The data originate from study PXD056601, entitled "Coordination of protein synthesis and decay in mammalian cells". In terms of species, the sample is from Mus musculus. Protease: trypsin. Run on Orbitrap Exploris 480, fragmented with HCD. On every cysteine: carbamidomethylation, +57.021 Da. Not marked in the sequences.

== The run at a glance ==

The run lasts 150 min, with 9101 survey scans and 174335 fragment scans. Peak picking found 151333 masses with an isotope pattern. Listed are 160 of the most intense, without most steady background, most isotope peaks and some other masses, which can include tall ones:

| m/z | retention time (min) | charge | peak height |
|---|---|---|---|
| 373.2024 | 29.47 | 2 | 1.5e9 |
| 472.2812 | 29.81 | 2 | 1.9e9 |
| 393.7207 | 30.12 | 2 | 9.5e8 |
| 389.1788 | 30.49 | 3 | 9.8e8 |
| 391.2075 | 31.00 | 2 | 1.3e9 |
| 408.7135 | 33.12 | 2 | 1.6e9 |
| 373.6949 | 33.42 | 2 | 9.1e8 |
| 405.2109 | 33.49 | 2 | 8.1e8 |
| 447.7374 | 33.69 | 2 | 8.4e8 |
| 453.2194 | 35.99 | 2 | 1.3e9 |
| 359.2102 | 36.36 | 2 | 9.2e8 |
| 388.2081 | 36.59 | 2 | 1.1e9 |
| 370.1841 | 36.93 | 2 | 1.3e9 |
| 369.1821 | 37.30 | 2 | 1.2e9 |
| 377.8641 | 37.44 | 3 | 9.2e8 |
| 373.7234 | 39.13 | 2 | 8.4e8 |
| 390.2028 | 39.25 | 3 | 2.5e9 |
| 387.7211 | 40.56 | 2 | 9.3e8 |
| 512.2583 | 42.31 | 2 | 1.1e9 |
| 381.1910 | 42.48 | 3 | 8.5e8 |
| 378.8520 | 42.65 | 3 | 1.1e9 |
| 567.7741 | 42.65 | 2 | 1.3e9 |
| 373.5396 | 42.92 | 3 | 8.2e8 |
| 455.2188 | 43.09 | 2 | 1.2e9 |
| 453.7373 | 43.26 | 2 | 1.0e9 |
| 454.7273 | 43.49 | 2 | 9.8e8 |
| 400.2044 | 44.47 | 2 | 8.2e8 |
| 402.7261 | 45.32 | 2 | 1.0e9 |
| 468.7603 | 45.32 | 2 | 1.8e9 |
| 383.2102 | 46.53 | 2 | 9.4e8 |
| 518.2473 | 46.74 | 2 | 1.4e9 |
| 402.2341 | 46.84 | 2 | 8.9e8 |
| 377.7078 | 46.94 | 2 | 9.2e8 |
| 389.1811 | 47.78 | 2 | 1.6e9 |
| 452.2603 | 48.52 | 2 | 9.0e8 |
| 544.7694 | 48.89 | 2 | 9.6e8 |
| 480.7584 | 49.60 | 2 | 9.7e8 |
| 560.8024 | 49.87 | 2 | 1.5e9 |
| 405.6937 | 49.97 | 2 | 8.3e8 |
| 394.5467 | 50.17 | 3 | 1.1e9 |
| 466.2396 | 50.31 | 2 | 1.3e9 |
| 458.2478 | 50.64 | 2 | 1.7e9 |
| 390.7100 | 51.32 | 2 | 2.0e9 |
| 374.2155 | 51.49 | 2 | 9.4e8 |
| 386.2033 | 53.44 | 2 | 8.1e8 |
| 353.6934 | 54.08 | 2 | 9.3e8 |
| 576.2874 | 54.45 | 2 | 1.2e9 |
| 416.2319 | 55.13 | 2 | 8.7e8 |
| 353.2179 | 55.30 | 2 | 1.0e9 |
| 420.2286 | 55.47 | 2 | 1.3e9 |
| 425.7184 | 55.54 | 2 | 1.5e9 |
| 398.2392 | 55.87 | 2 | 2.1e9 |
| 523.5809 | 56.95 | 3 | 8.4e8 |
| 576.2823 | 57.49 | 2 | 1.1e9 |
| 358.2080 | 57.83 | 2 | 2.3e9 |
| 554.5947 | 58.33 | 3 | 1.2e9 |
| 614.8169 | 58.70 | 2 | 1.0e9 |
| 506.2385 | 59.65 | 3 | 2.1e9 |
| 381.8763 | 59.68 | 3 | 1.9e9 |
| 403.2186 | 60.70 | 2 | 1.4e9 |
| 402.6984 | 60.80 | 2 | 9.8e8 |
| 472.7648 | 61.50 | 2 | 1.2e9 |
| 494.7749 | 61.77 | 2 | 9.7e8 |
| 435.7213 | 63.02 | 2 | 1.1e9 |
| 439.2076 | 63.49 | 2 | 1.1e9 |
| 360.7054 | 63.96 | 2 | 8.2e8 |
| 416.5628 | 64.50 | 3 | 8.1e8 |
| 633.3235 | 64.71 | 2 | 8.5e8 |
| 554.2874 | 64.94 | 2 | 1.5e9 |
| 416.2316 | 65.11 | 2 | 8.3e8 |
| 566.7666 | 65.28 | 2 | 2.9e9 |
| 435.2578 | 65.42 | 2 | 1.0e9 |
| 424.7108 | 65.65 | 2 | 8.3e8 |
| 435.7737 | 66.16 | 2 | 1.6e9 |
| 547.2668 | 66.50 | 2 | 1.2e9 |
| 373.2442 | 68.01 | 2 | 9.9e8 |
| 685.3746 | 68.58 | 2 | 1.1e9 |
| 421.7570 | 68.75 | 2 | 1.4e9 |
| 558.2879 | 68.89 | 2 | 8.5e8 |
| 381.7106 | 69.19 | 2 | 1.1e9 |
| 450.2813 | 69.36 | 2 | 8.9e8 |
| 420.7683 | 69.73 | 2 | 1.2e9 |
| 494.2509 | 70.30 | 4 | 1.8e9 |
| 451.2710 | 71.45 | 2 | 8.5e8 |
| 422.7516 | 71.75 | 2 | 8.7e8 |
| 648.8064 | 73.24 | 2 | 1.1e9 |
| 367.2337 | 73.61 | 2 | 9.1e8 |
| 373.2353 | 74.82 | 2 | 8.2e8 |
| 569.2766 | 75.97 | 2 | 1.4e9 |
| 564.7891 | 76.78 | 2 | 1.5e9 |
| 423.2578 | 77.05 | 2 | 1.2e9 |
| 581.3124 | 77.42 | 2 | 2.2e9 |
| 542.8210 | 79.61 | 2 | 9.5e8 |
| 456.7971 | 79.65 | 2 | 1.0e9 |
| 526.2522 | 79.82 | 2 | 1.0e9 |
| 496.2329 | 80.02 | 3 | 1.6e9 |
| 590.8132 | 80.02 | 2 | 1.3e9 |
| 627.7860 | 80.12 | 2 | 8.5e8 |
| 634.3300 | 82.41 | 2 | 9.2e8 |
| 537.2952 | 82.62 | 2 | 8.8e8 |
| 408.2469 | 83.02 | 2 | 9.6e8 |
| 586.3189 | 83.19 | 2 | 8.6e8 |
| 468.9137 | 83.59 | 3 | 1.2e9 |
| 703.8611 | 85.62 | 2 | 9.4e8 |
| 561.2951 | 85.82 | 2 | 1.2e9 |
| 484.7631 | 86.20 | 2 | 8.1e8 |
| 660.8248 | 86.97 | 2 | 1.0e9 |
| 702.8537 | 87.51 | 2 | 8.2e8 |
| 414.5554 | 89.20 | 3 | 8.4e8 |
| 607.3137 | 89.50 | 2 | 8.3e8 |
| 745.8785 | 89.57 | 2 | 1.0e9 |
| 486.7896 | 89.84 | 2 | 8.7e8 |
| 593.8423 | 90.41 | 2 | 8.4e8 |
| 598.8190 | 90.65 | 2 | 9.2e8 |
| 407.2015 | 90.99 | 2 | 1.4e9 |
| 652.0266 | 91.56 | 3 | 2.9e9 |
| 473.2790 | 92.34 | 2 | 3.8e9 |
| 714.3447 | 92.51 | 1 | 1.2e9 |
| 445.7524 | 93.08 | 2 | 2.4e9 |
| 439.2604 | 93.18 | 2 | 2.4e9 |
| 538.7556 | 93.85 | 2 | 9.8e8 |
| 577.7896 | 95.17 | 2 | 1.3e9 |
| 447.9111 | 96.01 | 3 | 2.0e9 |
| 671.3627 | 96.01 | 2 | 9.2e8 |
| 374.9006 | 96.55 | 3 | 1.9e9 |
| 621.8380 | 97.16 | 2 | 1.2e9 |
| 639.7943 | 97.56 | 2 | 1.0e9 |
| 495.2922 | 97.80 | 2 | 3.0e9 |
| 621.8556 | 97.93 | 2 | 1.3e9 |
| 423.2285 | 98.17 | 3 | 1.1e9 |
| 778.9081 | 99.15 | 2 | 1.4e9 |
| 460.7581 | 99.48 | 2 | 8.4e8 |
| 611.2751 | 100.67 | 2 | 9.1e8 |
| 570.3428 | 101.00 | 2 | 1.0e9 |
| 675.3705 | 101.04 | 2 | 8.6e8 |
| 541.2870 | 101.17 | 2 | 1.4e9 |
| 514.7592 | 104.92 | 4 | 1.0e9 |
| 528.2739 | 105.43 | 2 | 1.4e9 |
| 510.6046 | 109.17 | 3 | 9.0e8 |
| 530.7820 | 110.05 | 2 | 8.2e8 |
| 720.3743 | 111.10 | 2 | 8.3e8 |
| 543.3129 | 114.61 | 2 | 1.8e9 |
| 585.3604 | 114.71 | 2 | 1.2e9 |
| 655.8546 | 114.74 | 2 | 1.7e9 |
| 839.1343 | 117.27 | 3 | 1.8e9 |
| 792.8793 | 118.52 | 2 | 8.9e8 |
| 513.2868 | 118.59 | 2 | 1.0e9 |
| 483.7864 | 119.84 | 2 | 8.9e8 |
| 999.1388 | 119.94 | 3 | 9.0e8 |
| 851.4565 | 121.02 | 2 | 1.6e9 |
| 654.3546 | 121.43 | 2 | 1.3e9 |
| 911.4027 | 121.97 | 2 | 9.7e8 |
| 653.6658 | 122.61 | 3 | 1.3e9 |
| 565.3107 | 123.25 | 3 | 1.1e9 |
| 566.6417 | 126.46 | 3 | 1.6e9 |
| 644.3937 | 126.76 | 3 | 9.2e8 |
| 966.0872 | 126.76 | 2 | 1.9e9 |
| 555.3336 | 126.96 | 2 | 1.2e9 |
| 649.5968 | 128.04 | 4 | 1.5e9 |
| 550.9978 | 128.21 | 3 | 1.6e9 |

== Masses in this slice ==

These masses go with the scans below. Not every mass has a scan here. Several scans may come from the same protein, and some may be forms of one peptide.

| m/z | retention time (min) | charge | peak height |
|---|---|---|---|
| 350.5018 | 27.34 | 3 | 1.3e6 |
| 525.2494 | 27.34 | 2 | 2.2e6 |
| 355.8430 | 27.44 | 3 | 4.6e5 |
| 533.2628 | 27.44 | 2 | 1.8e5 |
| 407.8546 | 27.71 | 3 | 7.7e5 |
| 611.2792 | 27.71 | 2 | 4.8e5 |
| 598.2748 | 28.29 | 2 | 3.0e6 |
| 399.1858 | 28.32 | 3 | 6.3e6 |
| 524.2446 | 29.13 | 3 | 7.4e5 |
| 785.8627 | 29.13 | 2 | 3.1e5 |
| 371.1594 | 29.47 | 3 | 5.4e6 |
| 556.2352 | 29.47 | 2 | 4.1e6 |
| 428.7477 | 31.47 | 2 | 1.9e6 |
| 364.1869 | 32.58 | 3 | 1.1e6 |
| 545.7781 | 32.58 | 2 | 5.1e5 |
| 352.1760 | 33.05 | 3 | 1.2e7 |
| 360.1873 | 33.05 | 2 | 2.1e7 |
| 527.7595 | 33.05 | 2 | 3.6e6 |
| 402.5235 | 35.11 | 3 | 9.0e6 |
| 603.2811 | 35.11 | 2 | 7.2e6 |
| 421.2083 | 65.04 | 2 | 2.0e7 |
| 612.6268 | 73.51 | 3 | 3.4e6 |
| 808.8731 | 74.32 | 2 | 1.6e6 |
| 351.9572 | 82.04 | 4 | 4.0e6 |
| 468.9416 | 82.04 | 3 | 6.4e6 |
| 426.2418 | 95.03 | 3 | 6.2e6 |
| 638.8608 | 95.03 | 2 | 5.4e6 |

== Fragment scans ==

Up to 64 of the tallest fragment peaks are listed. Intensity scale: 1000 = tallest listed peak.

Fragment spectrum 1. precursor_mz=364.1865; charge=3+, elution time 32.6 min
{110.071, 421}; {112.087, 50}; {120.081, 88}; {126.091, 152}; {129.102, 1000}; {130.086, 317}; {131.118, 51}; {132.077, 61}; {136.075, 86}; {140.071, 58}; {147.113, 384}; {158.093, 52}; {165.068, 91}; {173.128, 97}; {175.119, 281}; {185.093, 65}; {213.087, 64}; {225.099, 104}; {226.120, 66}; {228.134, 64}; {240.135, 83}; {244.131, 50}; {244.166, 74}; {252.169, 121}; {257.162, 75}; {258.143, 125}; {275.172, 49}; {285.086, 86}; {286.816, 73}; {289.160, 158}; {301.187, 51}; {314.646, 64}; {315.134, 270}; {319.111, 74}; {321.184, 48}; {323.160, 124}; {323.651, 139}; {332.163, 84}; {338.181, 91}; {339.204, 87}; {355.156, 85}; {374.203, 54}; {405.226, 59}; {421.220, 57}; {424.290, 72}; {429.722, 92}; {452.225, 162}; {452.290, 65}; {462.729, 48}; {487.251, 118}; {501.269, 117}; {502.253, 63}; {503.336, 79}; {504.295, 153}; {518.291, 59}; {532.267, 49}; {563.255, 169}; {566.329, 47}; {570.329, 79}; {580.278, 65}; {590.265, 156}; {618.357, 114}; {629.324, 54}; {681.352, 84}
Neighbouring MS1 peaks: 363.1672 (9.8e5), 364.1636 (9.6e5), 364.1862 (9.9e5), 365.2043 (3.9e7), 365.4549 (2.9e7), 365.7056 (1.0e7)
Rank 1: NQTEDSLRK 85%
Source protein: Sarcolemmal membrane-associated protein (Slmap, Q3URD3)
Peak assignments: 112.087 (immonium R-NH3); 129.102 (y1-H2O); 130.086 (y1-NH3); 147.113 (y1); 225.099 (b2-H2O); 252.169 (y4^2); 374.203 (y6^2); 618.357 (y5)

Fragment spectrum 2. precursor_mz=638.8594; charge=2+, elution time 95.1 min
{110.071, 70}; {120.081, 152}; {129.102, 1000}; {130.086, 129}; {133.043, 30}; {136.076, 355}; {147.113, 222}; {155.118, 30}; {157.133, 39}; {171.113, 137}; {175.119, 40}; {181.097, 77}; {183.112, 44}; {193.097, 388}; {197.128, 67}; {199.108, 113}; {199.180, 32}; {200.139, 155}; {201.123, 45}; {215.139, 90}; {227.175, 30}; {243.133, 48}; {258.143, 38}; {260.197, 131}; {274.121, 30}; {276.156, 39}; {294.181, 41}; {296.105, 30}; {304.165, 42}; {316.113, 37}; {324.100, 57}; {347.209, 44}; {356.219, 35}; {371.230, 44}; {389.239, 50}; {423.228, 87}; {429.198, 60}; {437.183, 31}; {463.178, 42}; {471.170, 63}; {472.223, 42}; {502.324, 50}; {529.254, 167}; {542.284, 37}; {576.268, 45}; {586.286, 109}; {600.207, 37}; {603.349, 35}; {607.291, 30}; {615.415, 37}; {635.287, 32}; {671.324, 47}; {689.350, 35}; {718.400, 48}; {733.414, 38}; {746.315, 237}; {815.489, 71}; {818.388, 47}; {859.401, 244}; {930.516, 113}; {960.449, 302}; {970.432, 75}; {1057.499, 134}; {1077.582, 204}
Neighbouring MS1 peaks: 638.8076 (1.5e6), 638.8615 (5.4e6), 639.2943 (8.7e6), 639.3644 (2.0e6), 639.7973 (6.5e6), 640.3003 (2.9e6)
Rank 1: AKFDAELLEIK 99%
Source protein: RWD domain-containing protein 1 (Rwdd1, Q9CQK7)
Peak assignments: 120.081 (immonium F); 129.102 (y1-H2O); 130.086 (y1-NH3); 147.113 (y1); 183.112 (b2-NH3); 200.139 (b2); 260.197 (y2); 316.113 (int DAE); 347.209 (b3); 356.219 (int ELL); 371.230 (y3-H2O); 389.239 (y3); 429.198 (int DAEL); 502.324 (y4); 603.349 (y10^2); 615.415 (y5); 815.489 (y7); 930.516 (y8); 1077.582 (y9)
Apparently also in the isolation window: GYPTICYFEK, charge 2, m/z 639.29; its peaks: 276.156 (y2); 586.286 (y4); 746.315 (y5); 859.401 (y6); 960.449 (y7); 1057.499 (y8)

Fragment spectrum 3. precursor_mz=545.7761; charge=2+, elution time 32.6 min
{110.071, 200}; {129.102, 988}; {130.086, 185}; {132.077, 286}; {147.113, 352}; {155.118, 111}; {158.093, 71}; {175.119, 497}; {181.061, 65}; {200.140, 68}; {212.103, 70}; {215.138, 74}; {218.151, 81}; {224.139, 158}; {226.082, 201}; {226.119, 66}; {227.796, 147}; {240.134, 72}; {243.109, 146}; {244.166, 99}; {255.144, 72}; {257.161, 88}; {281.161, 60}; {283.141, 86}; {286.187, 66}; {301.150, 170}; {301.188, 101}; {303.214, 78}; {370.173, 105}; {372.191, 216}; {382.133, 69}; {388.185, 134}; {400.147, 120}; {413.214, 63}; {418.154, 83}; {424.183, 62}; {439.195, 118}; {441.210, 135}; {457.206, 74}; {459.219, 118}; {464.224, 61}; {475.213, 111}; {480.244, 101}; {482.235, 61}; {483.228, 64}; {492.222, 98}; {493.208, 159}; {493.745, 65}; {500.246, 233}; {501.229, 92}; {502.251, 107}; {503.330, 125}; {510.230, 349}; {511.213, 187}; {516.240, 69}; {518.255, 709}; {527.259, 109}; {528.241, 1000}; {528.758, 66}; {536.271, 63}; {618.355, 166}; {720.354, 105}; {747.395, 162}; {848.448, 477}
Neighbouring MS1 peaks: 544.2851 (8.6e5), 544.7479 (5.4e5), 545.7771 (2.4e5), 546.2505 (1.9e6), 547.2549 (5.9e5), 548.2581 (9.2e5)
Rank 1: NQTEDSLRK 99%
Source protein: Sarcolemmal membrane-associated protein (Slmap, Q3URD3)
Peak assignments: 129.102 (y1-H2O); 130.086 (y1-NH3); 147.113 (y1); 226.082 (b2-NH3); 243.109 (b2); 286.187 (y2-NH3); 303.214 (y2); 480.244 (y8-NH3^2); 503.330 (y4); 618.355 (y5); 747.395 (y6); 848.448 (y7)

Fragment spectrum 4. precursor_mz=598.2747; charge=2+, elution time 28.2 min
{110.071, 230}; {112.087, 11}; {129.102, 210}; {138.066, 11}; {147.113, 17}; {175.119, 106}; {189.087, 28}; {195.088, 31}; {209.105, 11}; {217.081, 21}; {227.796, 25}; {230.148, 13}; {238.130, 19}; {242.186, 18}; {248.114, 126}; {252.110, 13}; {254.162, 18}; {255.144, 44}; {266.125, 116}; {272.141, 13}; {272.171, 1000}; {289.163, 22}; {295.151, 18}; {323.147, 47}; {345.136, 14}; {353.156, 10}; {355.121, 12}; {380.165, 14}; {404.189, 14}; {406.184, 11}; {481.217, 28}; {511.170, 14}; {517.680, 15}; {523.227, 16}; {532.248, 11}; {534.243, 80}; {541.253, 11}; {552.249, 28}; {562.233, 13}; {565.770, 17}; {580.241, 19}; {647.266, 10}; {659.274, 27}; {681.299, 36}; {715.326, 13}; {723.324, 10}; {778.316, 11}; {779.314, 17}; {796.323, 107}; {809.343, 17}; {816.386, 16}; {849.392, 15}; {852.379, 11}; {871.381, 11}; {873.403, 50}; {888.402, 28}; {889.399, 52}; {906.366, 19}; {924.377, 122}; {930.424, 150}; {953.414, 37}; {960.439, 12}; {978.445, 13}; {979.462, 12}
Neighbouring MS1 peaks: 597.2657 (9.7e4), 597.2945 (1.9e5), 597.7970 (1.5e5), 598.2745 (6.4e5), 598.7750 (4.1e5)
Rank 1: GAHGGTAEQDPR 99%
Source protein: Band 4.1-like protein 2 (Epb41l2, O70318)
Peak assignments: 110.071 (immonium H); 112.087 (immonium R-NH3); 175.119 (y1); 195.088 (int HG); 238.130 (a3); 248.114 (b3-H2O); 252.110 (int HGG); 254.162 (y2-H2O); 255.144 (y2-NH3); 266.125 (b3); 272.171 (y2); 295.151 (a4); 323.147 (b4); 353.156 (int HGGT); 380.165 (b5); 481.217 (b6); 534.243 (y10^2); 552.249 (b7); 681.299 (b8); 715.326 (y6); 809.343 (b9); 816.386 (y7); 873.403 (y8); 906.366 (b10-H2O); 924.377 (b10); 930.424 (y9)

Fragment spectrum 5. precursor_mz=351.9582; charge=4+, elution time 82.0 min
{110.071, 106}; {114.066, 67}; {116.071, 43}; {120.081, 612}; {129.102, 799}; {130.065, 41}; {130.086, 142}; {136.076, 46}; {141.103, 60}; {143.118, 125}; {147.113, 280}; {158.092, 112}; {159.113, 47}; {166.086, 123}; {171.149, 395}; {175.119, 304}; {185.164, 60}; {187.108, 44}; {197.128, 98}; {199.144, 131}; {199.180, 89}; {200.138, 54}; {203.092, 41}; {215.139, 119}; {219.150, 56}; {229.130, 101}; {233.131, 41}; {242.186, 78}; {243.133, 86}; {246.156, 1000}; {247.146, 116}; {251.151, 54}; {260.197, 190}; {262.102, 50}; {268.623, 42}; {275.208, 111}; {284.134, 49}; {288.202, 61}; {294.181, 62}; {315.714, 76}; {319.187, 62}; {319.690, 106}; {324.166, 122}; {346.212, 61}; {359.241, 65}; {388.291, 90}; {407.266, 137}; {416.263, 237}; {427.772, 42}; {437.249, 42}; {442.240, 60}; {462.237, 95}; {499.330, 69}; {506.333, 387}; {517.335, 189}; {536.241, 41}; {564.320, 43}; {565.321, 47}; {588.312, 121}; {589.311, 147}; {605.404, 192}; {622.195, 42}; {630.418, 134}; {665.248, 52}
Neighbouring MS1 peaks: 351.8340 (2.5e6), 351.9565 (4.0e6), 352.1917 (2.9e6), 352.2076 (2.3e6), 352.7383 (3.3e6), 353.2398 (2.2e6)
Compared with scan 2, this peptide measures about 128.10 Da heavier. Recurring here: scan 2's b2 and y1. Shifted by that mass: scan 2's y2 to 388.291 (y3 here), y3 to 517.335 (y4 here), y4 to 630.418 (y5 here).
Rank 1: AKFDAELLEIKK 99%
Source protein: RWD domain-containing protein 1 (Rwdd1, Q9CQK7)
Peak assignments: 120.081 (immonium F); 129.102 (y1-H2O); 130.086 (y1-NH3); 147.113 (y1); 200.138 (b2); 275.208 (y2); 315.714 (y5^2); 388.291 (y3); 427.772 (y7-H2O^2); 462.237 (b4); 499.330 (y4-H2O); 517.335 (y4); 630.418 (y5)

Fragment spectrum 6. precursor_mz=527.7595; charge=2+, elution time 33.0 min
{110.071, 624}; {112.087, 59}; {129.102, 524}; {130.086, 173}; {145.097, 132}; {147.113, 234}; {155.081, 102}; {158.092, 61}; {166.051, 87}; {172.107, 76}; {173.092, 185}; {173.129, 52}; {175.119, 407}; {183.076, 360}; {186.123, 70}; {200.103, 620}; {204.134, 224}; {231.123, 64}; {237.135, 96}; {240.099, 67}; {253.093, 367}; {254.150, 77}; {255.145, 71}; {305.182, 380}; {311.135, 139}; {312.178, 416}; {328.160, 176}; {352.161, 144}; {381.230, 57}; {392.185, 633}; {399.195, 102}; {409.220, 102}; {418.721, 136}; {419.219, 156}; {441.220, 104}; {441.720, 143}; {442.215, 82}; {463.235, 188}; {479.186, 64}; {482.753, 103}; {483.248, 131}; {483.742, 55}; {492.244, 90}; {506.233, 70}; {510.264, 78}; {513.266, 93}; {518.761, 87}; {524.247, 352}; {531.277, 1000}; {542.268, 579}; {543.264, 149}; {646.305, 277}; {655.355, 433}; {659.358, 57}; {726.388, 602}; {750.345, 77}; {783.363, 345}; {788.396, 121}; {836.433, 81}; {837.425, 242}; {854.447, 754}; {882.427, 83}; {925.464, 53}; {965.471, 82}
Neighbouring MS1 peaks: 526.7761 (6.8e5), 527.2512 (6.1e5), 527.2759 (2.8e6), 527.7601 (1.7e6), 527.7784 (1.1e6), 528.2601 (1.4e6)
Rank 1: ATVHDPETGK 99%
Source protein: Isoform 2 of Prolyl 4-hydroxylase subunit alpha-1 (P4ha1, Q60715-2) (or a close relative)
Peak assignments: 110.071 (immonium H); 129.102 (y1-H2O); 130.086 (y1-NH3); 145.097 (a2); 147.113 (y1); 155.081 (b2-H2O); 173.092 (b2); 186.123 (y2-H2O); 204.134 (y2); 237.135 (int VH); 253.093 (int HD); 254.150 (b3-H2O); 305.182 (y3); 352.161 (int VHD); 392.185 (y7^2); 409.220 (b4); 441.720 (y8^2); 479.186 (int HDPE); 492.244 (y9^2); 506.233 (b5-H2O); 513.266 (y5-H2O); 518.761 (precursor-H2O^2); 524.247 (b5); 531.277 (y5); 646.305 (y6); 750.345 (b7); 783.363 (y7); 882.427 (y8); 965.471 (y9-H2O)

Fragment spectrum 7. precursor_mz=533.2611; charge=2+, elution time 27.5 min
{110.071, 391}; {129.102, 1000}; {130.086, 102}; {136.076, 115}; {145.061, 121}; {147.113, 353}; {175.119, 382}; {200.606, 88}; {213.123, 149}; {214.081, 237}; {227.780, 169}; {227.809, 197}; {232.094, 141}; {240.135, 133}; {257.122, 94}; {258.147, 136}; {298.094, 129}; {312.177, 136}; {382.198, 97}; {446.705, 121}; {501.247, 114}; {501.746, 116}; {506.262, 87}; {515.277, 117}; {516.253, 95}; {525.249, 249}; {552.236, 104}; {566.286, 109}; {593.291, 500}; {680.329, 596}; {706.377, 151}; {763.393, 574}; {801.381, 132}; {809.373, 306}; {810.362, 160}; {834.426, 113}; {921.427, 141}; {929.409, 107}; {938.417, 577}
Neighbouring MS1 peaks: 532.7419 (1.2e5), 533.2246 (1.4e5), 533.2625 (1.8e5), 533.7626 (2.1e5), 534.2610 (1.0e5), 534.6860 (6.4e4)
Rank 1: SGSAGLSGHHR 99%
Source protein: Spastin (Spast, Q9QYY8)
Peak assignments: 110.071 (immonium H); 145.061 (b2); 175.119 (y1); 214.081 (b3-H2O); 232.094 (b3); 240.135 (int GLS-H2O); 258.147 (int GLS); 312.177 (y2); 382.198 (y7^2); 506.262 (y4); 593.291 (y5); 706.377 (y6); 763.393 (y7); 834.426 (y8)

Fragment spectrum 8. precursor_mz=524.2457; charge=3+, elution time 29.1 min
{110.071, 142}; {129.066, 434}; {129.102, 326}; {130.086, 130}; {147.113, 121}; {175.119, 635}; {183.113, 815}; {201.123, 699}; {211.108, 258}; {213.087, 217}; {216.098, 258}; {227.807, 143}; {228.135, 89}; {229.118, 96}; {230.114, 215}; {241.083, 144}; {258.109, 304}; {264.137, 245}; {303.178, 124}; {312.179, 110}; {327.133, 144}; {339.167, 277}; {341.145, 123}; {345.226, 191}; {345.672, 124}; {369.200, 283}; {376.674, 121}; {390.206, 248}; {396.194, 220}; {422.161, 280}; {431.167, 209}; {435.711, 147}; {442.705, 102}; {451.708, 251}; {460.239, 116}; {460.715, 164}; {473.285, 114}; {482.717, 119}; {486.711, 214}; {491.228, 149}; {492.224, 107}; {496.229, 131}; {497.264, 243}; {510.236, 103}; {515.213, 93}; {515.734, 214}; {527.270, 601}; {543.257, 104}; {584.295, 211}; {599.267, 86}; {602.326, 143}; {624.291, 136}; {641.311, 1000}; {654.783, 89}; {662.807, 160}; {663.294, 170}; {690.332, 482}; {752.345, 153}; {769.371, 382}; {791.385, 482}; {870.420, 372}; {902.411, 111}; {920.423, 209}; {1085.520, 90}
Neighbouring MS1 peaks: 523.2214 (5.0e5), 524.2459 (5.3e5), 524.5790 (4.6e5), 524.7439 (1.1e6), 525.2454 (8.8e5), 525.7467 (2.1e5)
Rank 1: EVQESQTQGSQGHR 99%
Source protein: Rho GTPase-activating protein 31 (Arhgap31, A6X8Z5)
Peak assignments: 110.071 (immonium H); 175.119 (y1); 201.123 (a2); 211.108 (b2-H2O); 216.098 (int SQ); 228.135 (int VQ); 229.118 (b2); 230.114 (int QT); 312.179 (y2); 339.167 (b3-H2O); 369.200 (y3); 376.674 (y7-NH3^2); 435.711 (y8^2); 491.228 (y9-NH3^2); 497.264 (y4); 543.257 (y10^2); 584.295 (y5); 599.267 (y11-NH3^2); 624.291 (y6-NH3); 641.311 (y6); 662.807 (y12-H2O^2); 663.294 (y12-NH3^2); 752.345 (y7-NH3); 769.371 (y7); 870.420 (y8); 1085.520 (y10)
Apparently also in the isolation window: GAETYHNTR, charge 2, m/z 524.74; its peaks: 129.066 (b2); 258.109 (b3); 527.270 (y4); 690.332 (y5); 791.385 (y6); 920.423 (y7)

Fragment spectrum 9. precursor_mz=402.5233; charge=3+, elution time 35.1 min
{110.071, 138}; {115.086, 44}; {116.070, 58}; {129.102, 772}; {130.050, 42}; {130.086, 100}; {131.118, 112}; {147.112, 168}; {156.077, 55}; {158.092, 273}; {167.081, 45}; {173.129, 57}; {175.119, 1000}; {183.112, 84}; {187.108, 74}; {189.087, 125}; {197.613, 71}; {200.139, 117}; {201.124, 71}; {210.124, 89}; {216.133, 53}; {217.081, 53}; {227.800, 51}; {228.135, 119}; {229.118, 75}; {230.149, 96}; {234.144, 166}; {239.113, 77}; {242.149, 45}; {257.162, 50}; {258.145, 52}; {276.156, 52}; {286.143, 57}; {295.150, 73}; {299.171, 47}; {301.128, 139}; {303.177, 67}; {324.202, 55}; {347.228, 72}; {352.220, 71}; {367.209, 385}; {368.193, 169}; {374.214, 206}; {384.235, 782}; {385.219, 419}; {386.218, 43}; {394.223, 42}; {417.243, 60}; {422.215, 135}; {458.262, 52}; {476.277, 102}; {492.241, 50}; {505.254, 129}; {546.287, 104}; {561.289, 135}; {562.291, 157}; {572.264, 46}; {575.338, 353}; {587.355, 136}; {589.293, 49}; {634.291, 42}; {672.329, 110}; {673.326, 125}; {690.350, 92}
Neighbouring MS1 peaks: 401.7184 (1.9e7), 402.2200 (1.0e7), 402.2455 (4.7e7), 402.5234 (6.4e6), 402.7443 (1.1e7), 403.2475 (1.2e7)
Rank 1: AKGDAEEMAQR 99%
Source protein: Band 4.1-like protein 2 (Epb41l2, O70318)
Peak assignments: 158.092 (y1-NH3); 175.119 (y1); 183.112 (b2-NH3); 200.139 (b2); 257.162 (b3); 303.177 (y2); 374.214 (y3); 505.254 (y4); 572.264 (b6); 634.291 (y5)

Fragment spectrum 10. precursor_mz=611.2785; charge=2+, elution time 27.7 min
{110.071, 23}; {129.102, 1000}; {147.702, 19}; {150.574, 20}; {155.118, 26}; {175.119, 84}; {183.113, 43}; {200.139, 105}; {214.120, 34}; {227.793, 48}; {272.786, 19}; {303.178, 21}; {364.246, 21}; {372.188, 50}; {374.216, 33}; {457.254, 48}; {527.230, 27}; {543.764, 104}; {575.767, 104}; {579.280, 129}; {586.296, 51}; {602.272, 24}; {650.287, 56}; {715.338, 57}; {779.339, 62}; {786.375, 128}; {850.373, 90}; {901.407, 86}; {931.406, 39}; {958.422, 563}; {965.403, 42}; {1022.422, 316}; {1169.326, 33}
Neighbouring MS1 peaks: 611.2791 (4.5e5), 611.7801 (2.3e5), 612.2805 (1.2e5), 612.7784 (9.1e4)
Relative to scan 9, the neutral mass is about 15.99 Da heavier. The peaks in common include that scan's b2, y1, y2 and y3.
Rank 1: AKGDAEEM(ox)AQR 99%
Source protein: Band 4.1-like protein 2 (Epb41l2, O70318)
Peak assignments: 175.119 (y1); 183.113 (b2-NH3); 200.139 (b2); 303.178 (y2); 372.188 (b4); 374.216 (y3); 457.254 (y4-CH4SO); 543.764 (y10-CH4SO^2); 575.767 (y10^2); 579.280 (precursor-CH4SO^2); 586.296 (y5-CH4SO); 602.272 (precursor-H2O^2); 715.338 (y6-CH4SO); 779.339 (y6); 786.375 (y7-CH4SO); 850.373 (y7); 901.407 (y8-CH4SO); 958.422 (y9-CH4SO); 965.403 (y8); 1022.422 (y9)

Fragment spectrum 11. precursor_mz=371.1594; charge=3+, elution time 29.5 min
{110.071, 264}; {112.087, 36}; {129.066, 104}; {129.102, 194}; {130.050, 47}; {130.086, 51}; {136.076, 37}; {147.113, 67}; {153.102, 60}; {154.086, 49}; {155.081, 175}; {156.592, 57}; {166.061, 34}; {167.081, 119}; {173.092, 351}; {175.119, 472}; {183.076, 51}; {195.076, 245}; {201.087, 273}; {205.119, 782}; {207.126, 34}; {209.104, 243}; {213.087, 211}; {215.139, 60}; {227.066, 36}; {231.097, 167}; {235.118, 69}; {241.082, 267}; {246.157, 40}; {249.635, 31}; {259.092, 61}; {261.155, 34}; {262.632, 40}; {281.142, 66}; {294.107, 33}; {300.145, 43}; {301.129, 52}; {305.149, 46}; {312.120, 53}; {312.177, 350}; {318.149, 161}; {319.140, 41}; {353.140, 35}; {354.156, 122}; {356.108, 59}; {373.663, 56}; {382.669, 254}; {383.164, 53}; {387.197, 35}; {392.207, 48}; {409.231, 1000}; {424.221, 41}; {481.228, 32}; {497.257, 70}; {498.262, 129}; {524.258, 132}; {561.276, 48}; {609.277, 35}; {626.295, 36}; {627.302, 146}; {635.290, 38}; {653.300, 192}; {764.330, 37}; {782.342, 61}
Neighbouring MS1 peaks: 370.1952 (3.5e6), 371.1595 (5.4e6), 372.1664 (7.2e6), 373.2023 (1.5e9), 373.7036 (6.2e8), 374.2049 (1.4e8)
Rank 1: EEAEEDPHR 99%
Source protein: Band 4.1-like protein 2 (Epb41l2, O70318)
Peak assignments: 110.071 (immonium H); 112.087 (immonium R-NH3); 156.592 (y2^2); 173.092 (int EA-CO); 175.119 (y1); 183.076 (int EA-H2O); 201.087 (int EA); 205.119 (y3^2); 207.126 (int PH-CO); 213.087 (int DP); 231.097 (a2); 235.118 (int PH); 241.082 (b2-H2O); 259.092 (b2); 262.632 (y4^2); 312.120 (b3-H2O); 312.177 (y2); 318.149 (y5-H2O^2); 382.669 (y6-H2O^2); 383.164 (y6-NH3^2); 392.207 (y3-NH3); 409.231 (y3); 524.258 (y4); 635.290 (y5-H2O); 653.300 (y5); 764.330 (y6-H2O); 782.342 (y6)

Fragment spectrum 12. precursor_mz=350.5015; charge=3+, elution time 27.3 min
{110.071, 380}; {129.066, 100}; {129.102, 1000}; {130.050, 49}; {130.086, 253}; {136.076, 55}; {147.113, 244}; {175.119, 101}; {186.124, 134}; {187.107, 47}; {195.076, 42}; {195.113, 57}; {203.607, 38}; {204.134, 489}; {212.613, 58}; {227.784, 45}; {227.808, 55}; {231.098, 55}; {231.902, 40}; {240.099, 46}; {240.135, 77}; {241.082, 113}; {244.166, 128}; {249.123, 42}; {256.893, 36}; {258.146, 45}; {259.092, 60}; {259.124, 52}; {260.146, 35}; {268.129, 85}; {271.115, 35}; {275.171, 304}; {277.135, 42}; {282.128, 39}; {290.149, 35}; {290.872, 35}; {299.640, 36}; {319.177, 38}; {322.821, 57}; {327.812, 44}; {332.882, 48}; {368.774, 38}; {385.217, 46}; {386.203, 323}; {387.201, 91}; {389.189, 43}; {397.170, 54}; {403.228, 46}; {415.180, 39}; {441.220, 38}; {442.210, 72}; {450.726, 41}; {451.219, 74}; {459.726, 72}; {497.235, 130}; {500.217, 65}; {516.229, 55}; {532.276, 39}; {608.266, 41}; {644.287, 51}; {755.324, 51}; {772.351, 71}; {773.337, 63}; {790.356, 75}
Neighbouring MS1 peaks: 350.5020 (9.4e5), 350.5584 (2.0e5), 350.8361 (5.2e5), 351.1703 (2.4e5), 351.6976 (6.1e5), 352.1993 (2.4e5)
Rank 1: MKEEEQAGK 99%
Source protein: RWD domain-containing protein 1 (Rwdd1, Q9CQK7)
Peak assignments: 129.102 (y1-H2O); 130.086 (y1-NH3); 147.113 (y1); 186.124 (y2-H2O); 187.107 (y2-NH3); 204.134 (y2); 258.146 (y3-NH3); 260.146 (b2); 275.171 (y3); 385.217 (y4-H2O); 386.203 (y4-NH3); 389.189 (b3); 403.228 (y4); 415.180 (b7-NH3^2); 450.726 (y8-H2O^2); 451.219 (y8-NH3^2); 459.726 (y8^2); 500.217 (b4-H2O); 516.229 (int KEEE); 532.276 (y5); 644.287 (y6-NH3); 772.351 (y7-H2O); 773.337 (y7-NH3); 790.356 (y7)

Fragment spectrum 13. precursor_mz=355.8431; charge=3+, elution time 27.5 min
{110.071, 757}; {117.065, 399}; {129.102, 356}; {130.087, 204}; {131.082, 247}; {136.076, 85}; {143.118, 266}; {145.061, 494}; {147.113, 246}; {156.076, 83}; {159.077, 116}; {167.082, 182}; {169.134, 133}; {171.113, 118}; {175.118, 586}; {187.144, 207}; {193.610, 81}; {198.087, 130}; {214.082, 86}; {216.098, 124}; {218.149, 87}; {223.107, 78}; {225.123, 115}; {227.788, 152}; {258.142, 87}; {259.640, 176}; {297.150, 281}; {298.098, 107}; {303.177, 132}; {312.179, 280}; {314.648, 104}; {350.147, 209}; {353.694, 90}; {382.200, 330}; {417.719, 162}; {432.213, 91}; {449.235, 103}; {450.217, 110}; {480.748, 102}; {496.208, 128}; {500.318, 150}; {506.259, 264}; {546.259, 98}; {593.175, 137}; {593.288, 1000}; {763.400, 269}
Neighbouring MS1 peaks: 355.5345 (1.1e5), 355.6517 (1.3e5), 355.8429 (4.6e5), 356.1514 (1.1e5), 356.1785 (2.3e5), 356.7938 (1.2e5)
Same neutral mass as scan 7, at another charge and at about the same time. The peaks in common include that scan's b2, y1, y2, y4, y5, y7 and y7^2.
Rank 1: SGSAGLSGHHR 99%
Source protein: Spastin (Spast, Q9QYY8)
Peak assignments: 110.071 (immonium H); 117.065 (a2); 131.082 (int SA-CO); 143.118 (int GL-CO); 145.061 (b2); 159.077 (int SA); 171.113 (int GL); 175.118 (y1); 198.087 (int GSA-H2O); 214.082 (b3-H2O); 216.098 (int GSA); 225.123 (y3^2); 297.150 (y5^2); 312.179 (y2); 353.694 (y6^2); 382.200 (y7^2); 417.719 (y8^2); 432.213 (y3-NH3); 449.235 (y3); 480.748 (y10-H2O^2); 506.259 (y4); 593.288 (y5); 763.400 (y7)

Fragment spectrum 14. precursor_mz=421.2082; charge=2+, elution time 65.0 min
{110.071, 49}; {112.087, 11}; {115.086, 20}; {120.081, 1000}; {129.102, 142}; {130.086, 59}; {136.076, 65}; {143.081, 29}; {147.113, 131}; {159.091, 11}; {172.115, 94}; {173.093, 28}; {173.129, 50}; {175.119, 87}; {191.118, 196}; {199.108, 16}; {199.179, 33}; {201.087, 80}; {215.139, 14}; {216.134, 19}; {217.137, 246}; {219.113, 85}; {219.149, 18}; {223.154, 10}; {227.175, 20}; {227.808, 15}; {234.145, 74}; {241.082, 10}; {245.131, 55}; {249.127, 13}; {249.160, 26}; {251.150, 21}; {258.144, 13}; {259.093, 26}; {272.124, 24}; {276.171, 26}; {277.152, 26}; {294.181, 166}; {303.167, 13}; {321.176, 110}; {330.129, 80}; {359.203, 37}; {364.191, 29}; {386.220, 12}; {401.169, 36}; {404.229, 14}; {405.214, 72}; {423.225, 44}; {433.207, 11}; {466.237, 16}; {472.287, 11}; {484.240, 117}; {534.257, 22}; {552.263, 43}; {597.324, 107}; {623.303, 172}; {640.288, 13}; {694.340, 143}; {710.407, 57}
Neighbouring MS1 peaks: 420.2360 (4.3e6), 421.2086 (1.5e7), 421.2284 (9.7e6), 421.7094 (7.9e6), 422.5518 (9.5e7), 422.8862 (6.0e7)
Rank 1: FAAEEFK 99%
Source protein: Ubiquitin-fold modifier 1 (Ufm1, P61961)
Peak assignments: 115.086 (int AA-CO); 120.081 (immonium F); 129.102 (y1-H2O); 130.086 (y1-NH3); 143.081 (int AA); 147.113 (y1); 173.093 (int AE-CO); 191.118 (a2); 201.087 (int AE); 219.113 (b2); 241.082 (int EE-H2O); 259.093 (int EE); 272.124 (int AAE); 276.171 (y2-H2O); 277.152 (y2-NH3); 294.181 (y2); 330.129 (int AEE); 401.169 (int AAEE); 405.214 (y3-H2O); 423.225 (y3); 534.257 (y4-H2O); 552.263 (y4); 623.303 (y5); 694.340 (y6)
Apparently also in the isolation window: MLIYSSK, charge 2, m/z 421.23; its peaks: 234.145 (y2); 245.131 (b2); 321.176 (y3); 484.240 (y4); 597.324 (y5); 710.407 (y6)

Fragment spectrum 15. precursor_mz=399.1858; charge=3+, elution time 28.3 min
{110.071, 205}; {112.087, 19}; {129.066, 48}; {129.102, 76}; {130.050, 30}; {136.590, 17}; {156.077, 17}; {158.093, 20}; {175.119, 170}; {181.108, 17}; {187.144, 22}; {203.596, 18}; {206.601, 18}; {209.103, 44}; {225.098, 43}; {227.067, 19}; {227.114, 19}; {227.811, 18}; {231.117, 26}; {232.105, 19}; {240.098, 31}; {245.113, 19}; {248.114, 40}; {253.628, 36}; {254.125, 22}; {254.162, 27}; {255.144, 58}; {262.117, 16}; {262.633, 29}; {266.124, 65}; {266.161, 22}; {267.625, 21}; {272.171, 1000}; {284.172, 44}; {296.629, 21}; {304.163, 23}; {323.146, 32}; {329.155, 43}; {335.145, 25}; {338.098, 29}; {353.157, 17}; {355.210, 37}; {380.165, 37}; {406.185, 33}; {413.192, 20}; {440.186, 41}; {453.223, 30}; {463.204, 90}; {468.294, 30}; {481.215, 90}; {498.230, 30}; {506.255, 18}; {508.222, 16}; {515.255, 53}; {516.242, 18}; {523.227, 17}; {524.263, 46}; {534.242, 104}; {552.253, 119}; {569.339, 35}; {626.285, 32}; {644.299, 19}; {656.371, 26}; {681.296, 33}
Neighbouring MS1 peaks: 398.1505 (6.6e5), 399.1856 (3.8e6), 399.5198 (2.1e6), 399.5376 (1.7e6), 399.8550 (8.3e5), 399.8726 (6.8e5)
Same neutral mass as scan 4, at another charge and at about the same time. Recurring here: scan 4's b4, b5, b6, b7, b8, y1, y2 and y10^2.
Rank 1: GAHGGTAEQDPR 99%
Source protein: Band 4.1-like protein 2 (Epb41l2, O70318)
Peak assignments: 110.071 (immonium H); 112.087 (immonium R-NH3); 129.066 (b2); 136.590 (y2^2); 158.093 (y1-NH3); 175.119 (y1); 181.108 (int AH-CO); 209.103 (int AH); 232.105 (b6-H2O^2); 248.114 (b3-H2O); 254.162 (y2-H2O); 255.144 (y2-NH3); 266.124 (b3); 267.625 (b7-H2O^2); 272.171 (y2); 323.146 (b4); 353.157 (int HGGT); 380.165 (b5); 453.223 (a6); 463.204 (b6-H2O); 481.215 (b6); 498.230 (y4-NH3); 515.255 (y4); 534.242 (y10^2); 552.253 (b7); 626.285 (y5-H2O); 644.299 (y5); 681.296 (b8)
Apparently also in the isolation window: HSSQTSTLAHK, charge 3, m/z 399.54; its peaks: 225.098 (b2); 284.172 (y2); 355.210 (y3); 440.186 (b4); 468.294 (y4); 569.339 (y5); 656.371 (y6)

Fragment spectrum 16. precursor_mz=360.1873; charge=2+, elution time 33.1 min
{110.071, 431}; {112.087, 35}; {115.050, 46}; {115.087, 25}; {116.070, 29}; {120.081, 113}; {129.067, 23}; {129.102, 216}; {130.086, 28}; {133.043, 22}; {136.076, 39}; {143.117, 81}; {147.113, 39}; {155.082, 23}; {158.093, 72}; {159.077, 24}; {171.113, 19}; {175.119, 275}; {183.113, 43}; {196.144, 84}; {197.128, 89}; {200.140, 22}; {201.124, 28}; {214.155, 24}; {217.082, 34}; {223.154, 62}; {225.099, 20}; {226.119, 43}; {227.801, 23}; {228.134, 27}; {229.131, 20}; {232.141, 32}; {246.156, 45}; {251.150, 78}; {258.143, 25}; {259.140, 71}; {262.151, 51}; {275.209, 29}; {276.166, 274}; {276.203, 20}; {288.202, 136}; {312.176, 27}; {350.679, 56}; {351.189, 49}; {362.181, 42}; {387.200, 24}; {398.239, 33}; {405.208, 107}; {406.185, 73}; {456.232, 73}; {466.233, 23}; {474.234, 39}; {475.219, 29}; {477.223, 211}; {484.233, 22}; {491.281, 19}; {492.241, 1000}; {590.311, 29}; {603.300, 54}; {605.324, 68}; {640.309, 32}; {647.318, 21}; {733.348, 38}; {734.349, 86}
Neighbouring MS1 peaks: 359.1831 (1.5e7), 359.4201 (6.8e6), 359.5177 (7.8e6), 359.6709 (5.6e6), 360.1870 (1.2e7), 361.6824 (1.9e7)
Rank 1: GGISETR 80%
Source protein: Band 4.1-like protein 2 (Epb41l2, O70318) (or a close relative), if the peptide is right
Peak assignments: 112.087 (immonium R-NH3); 115.050 (b2); 143.117 (int GI-CO); 158.093 (y1-NH3); 171.113 (int GI); 175.119 (y1); 183.113 (int IS-H2O); 200.140 (a3); 201.124 (int IS); 217.082 (int SE); 228.134 (b3); 258.143 (int GIS); 259.140 (y2-NH3); 276.166 (y2); 387.200 (y3-H2O); 405.208 (y3); 474.234 (y4-H2O); 475.219 (y4-NH3); 492.241 (y4); 605.324 (y5)

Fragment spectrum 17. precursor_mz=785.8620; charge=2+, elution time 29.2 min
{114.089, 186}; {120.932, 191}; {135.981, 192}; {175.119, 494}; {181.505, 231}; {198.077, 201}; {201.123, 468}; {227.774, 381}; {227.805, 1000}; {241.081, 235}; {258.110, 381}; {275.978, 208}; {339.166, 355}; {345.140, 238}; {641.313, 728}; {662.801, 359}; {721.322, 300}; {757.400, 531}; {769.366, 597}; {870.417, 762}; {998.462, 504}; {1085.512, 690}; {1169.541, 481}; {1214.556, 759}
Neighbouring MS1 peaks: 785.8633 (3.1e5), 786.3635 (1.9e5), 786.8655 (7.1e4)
Same neutral mass as scan 8, in a different charge state and at about the same time. Shared peaks include scan 8's y1, y6, y7, y8 and y10.
Rank 1: EVQESQTQGSQGHR 98%
Source protein: Rho GTPase-activating protein 31 (Arhgap31, A6X8Z5)
Peak assignments: 175.119 (y1); 201.123 (a2); 258.110 (int QE); 339.166 (b3-H2O); 345.140 (int QES); 641.313 (y6); 662.801 (y12-H2O^2); 769.366 (y7); 870.417 (y8); 1085.512 (y10); 1214.556 (y11)

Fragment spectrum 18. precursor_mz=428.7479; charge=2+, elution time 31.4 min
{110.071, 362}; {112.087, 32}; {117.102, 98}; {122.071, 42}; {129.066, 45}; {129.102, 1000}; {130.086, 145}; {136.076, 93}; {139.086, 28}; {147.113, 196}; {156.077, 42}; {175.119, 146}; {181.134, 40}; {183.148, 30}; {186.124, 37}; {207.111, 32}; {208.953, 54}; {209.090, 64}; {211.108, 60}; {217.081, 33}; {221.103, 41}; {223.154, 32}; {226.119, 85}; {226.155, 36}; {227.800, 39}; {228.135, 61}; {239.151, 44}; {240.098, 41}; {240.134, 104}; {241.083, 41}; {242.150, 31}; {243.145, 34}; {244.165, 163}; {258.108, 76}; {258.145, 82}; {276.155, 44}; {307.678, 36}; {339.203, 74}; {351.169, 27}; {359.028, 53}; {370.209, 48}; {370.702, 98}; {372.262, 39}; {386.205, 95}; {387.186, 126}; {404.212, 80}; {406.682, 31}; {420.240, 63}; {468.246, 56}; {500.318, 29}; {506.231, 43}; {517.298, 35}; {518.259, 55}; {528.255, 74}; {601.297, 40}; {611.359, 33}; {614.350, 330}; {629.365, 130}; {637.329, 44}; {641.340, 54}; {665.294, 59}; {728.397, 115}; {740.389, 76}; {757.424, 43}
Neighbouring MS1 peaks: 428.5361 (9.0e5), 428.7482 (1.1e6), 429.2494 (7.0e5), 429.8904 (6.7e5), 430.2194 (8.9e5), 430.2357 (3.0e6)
Rank 1: KNPIQEK 99%
Source protein: Activating signal cointegrator 1 complex subunit 1 (Ascc1, Q9D8Z1)
Peak assignments: 129.102 (y1-H2O); 130.086 (y1-NH3); 147.113 (y1); 226.119 (b2-NH3); 243.145 (b2); 258.145 (y2-H2O); 276.155 (y2); 307.678 (y5^2); 339.203 (int PIQ); 386.205 (y3-H2O); 387.186 (y3-NH3); 404.212 (y3); 468.246 (int PIQE); 517.298 (y4); 614.350 (y5); 728.397 (y6)

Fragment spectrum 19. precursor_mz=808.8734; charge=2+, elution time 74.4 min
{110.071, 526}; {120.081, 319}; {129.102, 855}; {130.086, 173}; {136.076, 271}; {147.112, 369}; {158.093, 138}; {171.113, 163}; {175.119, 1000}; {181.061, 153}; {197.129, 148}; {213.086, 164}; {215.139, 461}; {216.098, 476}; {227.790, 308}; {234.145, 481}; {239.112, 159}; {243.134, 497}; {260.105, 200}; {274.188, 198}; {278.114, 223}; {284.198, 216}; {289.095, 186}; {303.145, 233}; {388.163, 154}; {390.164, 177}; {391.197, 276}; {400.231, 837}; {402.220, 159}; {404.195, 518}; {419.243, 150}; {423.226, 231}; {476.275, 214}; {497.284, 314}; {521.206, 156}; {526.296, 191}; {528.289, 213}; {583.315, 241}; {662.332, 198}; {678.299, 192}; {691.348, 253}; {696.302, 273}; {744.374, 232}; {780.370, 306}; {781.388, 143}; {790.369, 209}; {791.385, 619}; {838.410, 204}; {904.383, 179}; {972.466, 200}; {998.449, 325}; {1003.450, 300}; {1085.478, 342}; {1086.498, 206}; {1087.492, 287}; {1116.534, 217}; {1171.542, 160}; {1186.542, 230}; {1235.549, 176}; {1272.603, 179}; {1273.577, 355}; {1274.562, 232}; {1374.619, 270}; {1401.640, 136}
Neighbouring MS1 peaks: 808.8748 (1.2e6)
Rank 1: LETSTSCFYQPQR 99%
Source protein: Rho GTPase-activating protein 31 (Arhgap31, A6X8Z5)
Peak assignments: 120.081 (immonium F); 136.076 (immonium Y); 158.093 (y1-NH3); 175.119 (y1); 215.139 (a2); 243.134 (b2); 400.231 (y3); 528.289 (y4); 691.348 (y5); 838.410 (y6); 998.449 (y7); 1085.478 (y8); 1186.542 (y9); 1273.577 (y10); 1374.619 (y11)

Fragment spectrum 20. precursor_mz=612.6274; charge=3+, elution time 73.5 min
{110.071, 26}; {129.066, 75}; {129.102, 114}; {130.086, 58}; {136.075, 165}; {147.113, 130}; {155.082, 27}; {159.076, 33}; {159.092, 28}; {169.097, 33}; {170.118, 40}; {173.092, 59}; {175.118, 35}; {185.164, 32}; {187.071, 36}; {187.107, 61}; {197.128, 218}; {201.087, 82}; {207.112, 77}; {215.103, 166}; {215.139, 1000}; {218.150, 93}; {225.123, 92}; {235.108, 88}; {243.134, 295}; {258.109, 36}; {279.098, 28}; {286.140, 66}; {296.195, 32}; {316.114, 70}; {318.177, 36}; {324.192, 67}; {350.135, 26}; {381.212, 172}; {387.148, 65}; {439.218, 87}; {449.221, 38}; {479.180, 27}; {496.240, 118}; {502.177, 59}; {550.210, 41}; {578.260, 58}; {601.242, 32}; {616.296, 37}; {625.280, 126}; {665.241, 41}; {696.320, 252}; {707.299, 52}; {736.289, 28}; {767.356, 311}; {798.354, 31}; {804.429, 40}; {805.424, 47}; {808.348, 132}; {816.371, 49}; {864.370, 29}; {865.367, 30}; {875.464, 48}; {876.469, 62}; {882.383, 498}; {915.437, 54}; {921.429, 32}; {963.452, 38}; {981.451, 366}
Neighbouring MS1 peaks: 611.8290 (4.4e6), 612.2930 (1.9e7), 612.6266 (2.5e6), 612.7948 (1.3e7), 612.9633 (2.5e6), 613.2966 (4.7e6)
Rank 1: AEVGKDESVITEEMNGK 90%
Source protein: Band 4.1-like protein 2 (Epb41l2, O70318)
Peak assignments: 129.102 (y1-H2O); 130.086 (y1-NH3); 147.113 (y1); 173.092 (a2); 187.107 (y2-NH3); 201.087 (b2); 318.177 (y3); 449.221 (y4); 578.260 (y5); 707.299 (y6); 798.354 (b8-H2O); 808.348 (y7); 816.371 (b8); 915.437 (b9); 921.429 (y8)

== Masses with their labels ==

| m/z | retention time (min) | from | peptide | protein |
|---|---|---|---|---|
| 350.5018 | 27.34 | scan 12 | MKEEEQAGK | Rwdd1 |
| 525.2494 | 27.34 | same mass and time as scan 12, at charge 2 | MKEEEQAGK | Rwdd1 |
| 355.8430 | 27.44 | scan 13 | SGSAGLSGHHR | Spast |
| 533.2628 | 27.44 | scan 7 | SGSAGLSGHHR | Spast |
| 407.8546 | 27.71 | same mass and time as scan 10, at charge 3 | AKGDAEEM(ox)AQR | Epb41l2 |
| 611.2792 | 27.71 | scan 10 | AKGDAEEM(ox)AQR | Epb41l2 |
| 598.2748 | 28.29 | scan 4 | GAHGGTAEQDPR | Epb41l2 |
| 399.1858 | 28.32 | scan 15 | GAHGGTAEQDPR | Epb41l2 |
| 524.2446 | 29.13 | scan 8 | EVQESQTQGSQGHR | Arhgap31 |
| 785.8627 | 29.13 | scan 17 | EVQESQTQGSQGHR | Arhgap31 |
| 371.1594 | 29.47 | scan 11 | EEAEEDPHR | Epb41l2 |
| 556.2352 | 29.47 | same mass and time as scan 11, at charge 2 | EEAEEDPHR | Epb41l2 |
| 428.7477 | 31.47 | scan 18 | KNPIQEK | Ascc1 |
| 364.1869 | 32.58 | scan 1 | NQTEDSLRK | Slmap |
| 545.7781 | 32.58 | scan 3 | NQTEDSLRK | Slmap |
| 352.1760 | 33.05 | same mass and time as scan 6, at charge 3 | ATVHDPETGK | P4ha1 (or a close relative) |
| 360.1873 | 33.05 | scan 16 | GGISETR (uncertain) | Epb41l2 (or a close relative), if the peptide is right |
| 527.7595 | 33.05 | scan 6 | ATVHDPETGK | P4ha1 (or a close relative) |
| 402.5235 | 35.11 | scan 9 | AKGDAEEMAQR | Epb41l2 |
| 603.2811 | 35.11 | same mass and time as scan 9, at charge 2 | AKGDAEEMAQR | Epb41l2 |
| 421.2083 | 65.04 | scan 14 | FAAEEFK | Ufm1 |
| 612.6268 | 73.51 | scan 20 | AEVGKDESVITEEMNGK | Epb41l2 |
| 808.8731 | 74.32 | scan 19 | LETSTSCFYQPQR | Arhgap31 |
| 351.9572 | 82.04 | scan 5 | AKFDAELLEIKK | Rwdd1 |
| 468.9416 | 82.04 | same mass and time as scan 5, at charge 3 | AKFDAELLEIKK | Rwdd1 |
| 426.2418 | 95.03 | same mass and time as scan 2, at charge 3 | AKFDAELLEIK | Rwdd1 |
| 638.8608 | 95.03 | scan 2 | AKFDAELLEIK | Rwdd1 |

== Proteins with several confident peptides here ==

- Scans 2, 5 and 12: 3 peptides of RWD domain-containing protein 1 (Rwdd1, Q9CQK7). These scans cover residues 156-167 and 170-178 of its 243 residues.
- Scans 4, 9, 10, 11, 15 and 20: 4 peptides of Band 4.1-like protein 2 (Epb41l2, O70318). These scans cover residues 124-134, 679-695 and 811-831 of its 988 residues. Scan 16 may belong here too.
- Scans 8, 17 and 19: 2 peptides of Rho GTPase-activating protein 31 (Arhgap31, A6X8Z5). These scans cover residues 912-925 and 1399-1411 of its 1425 residues.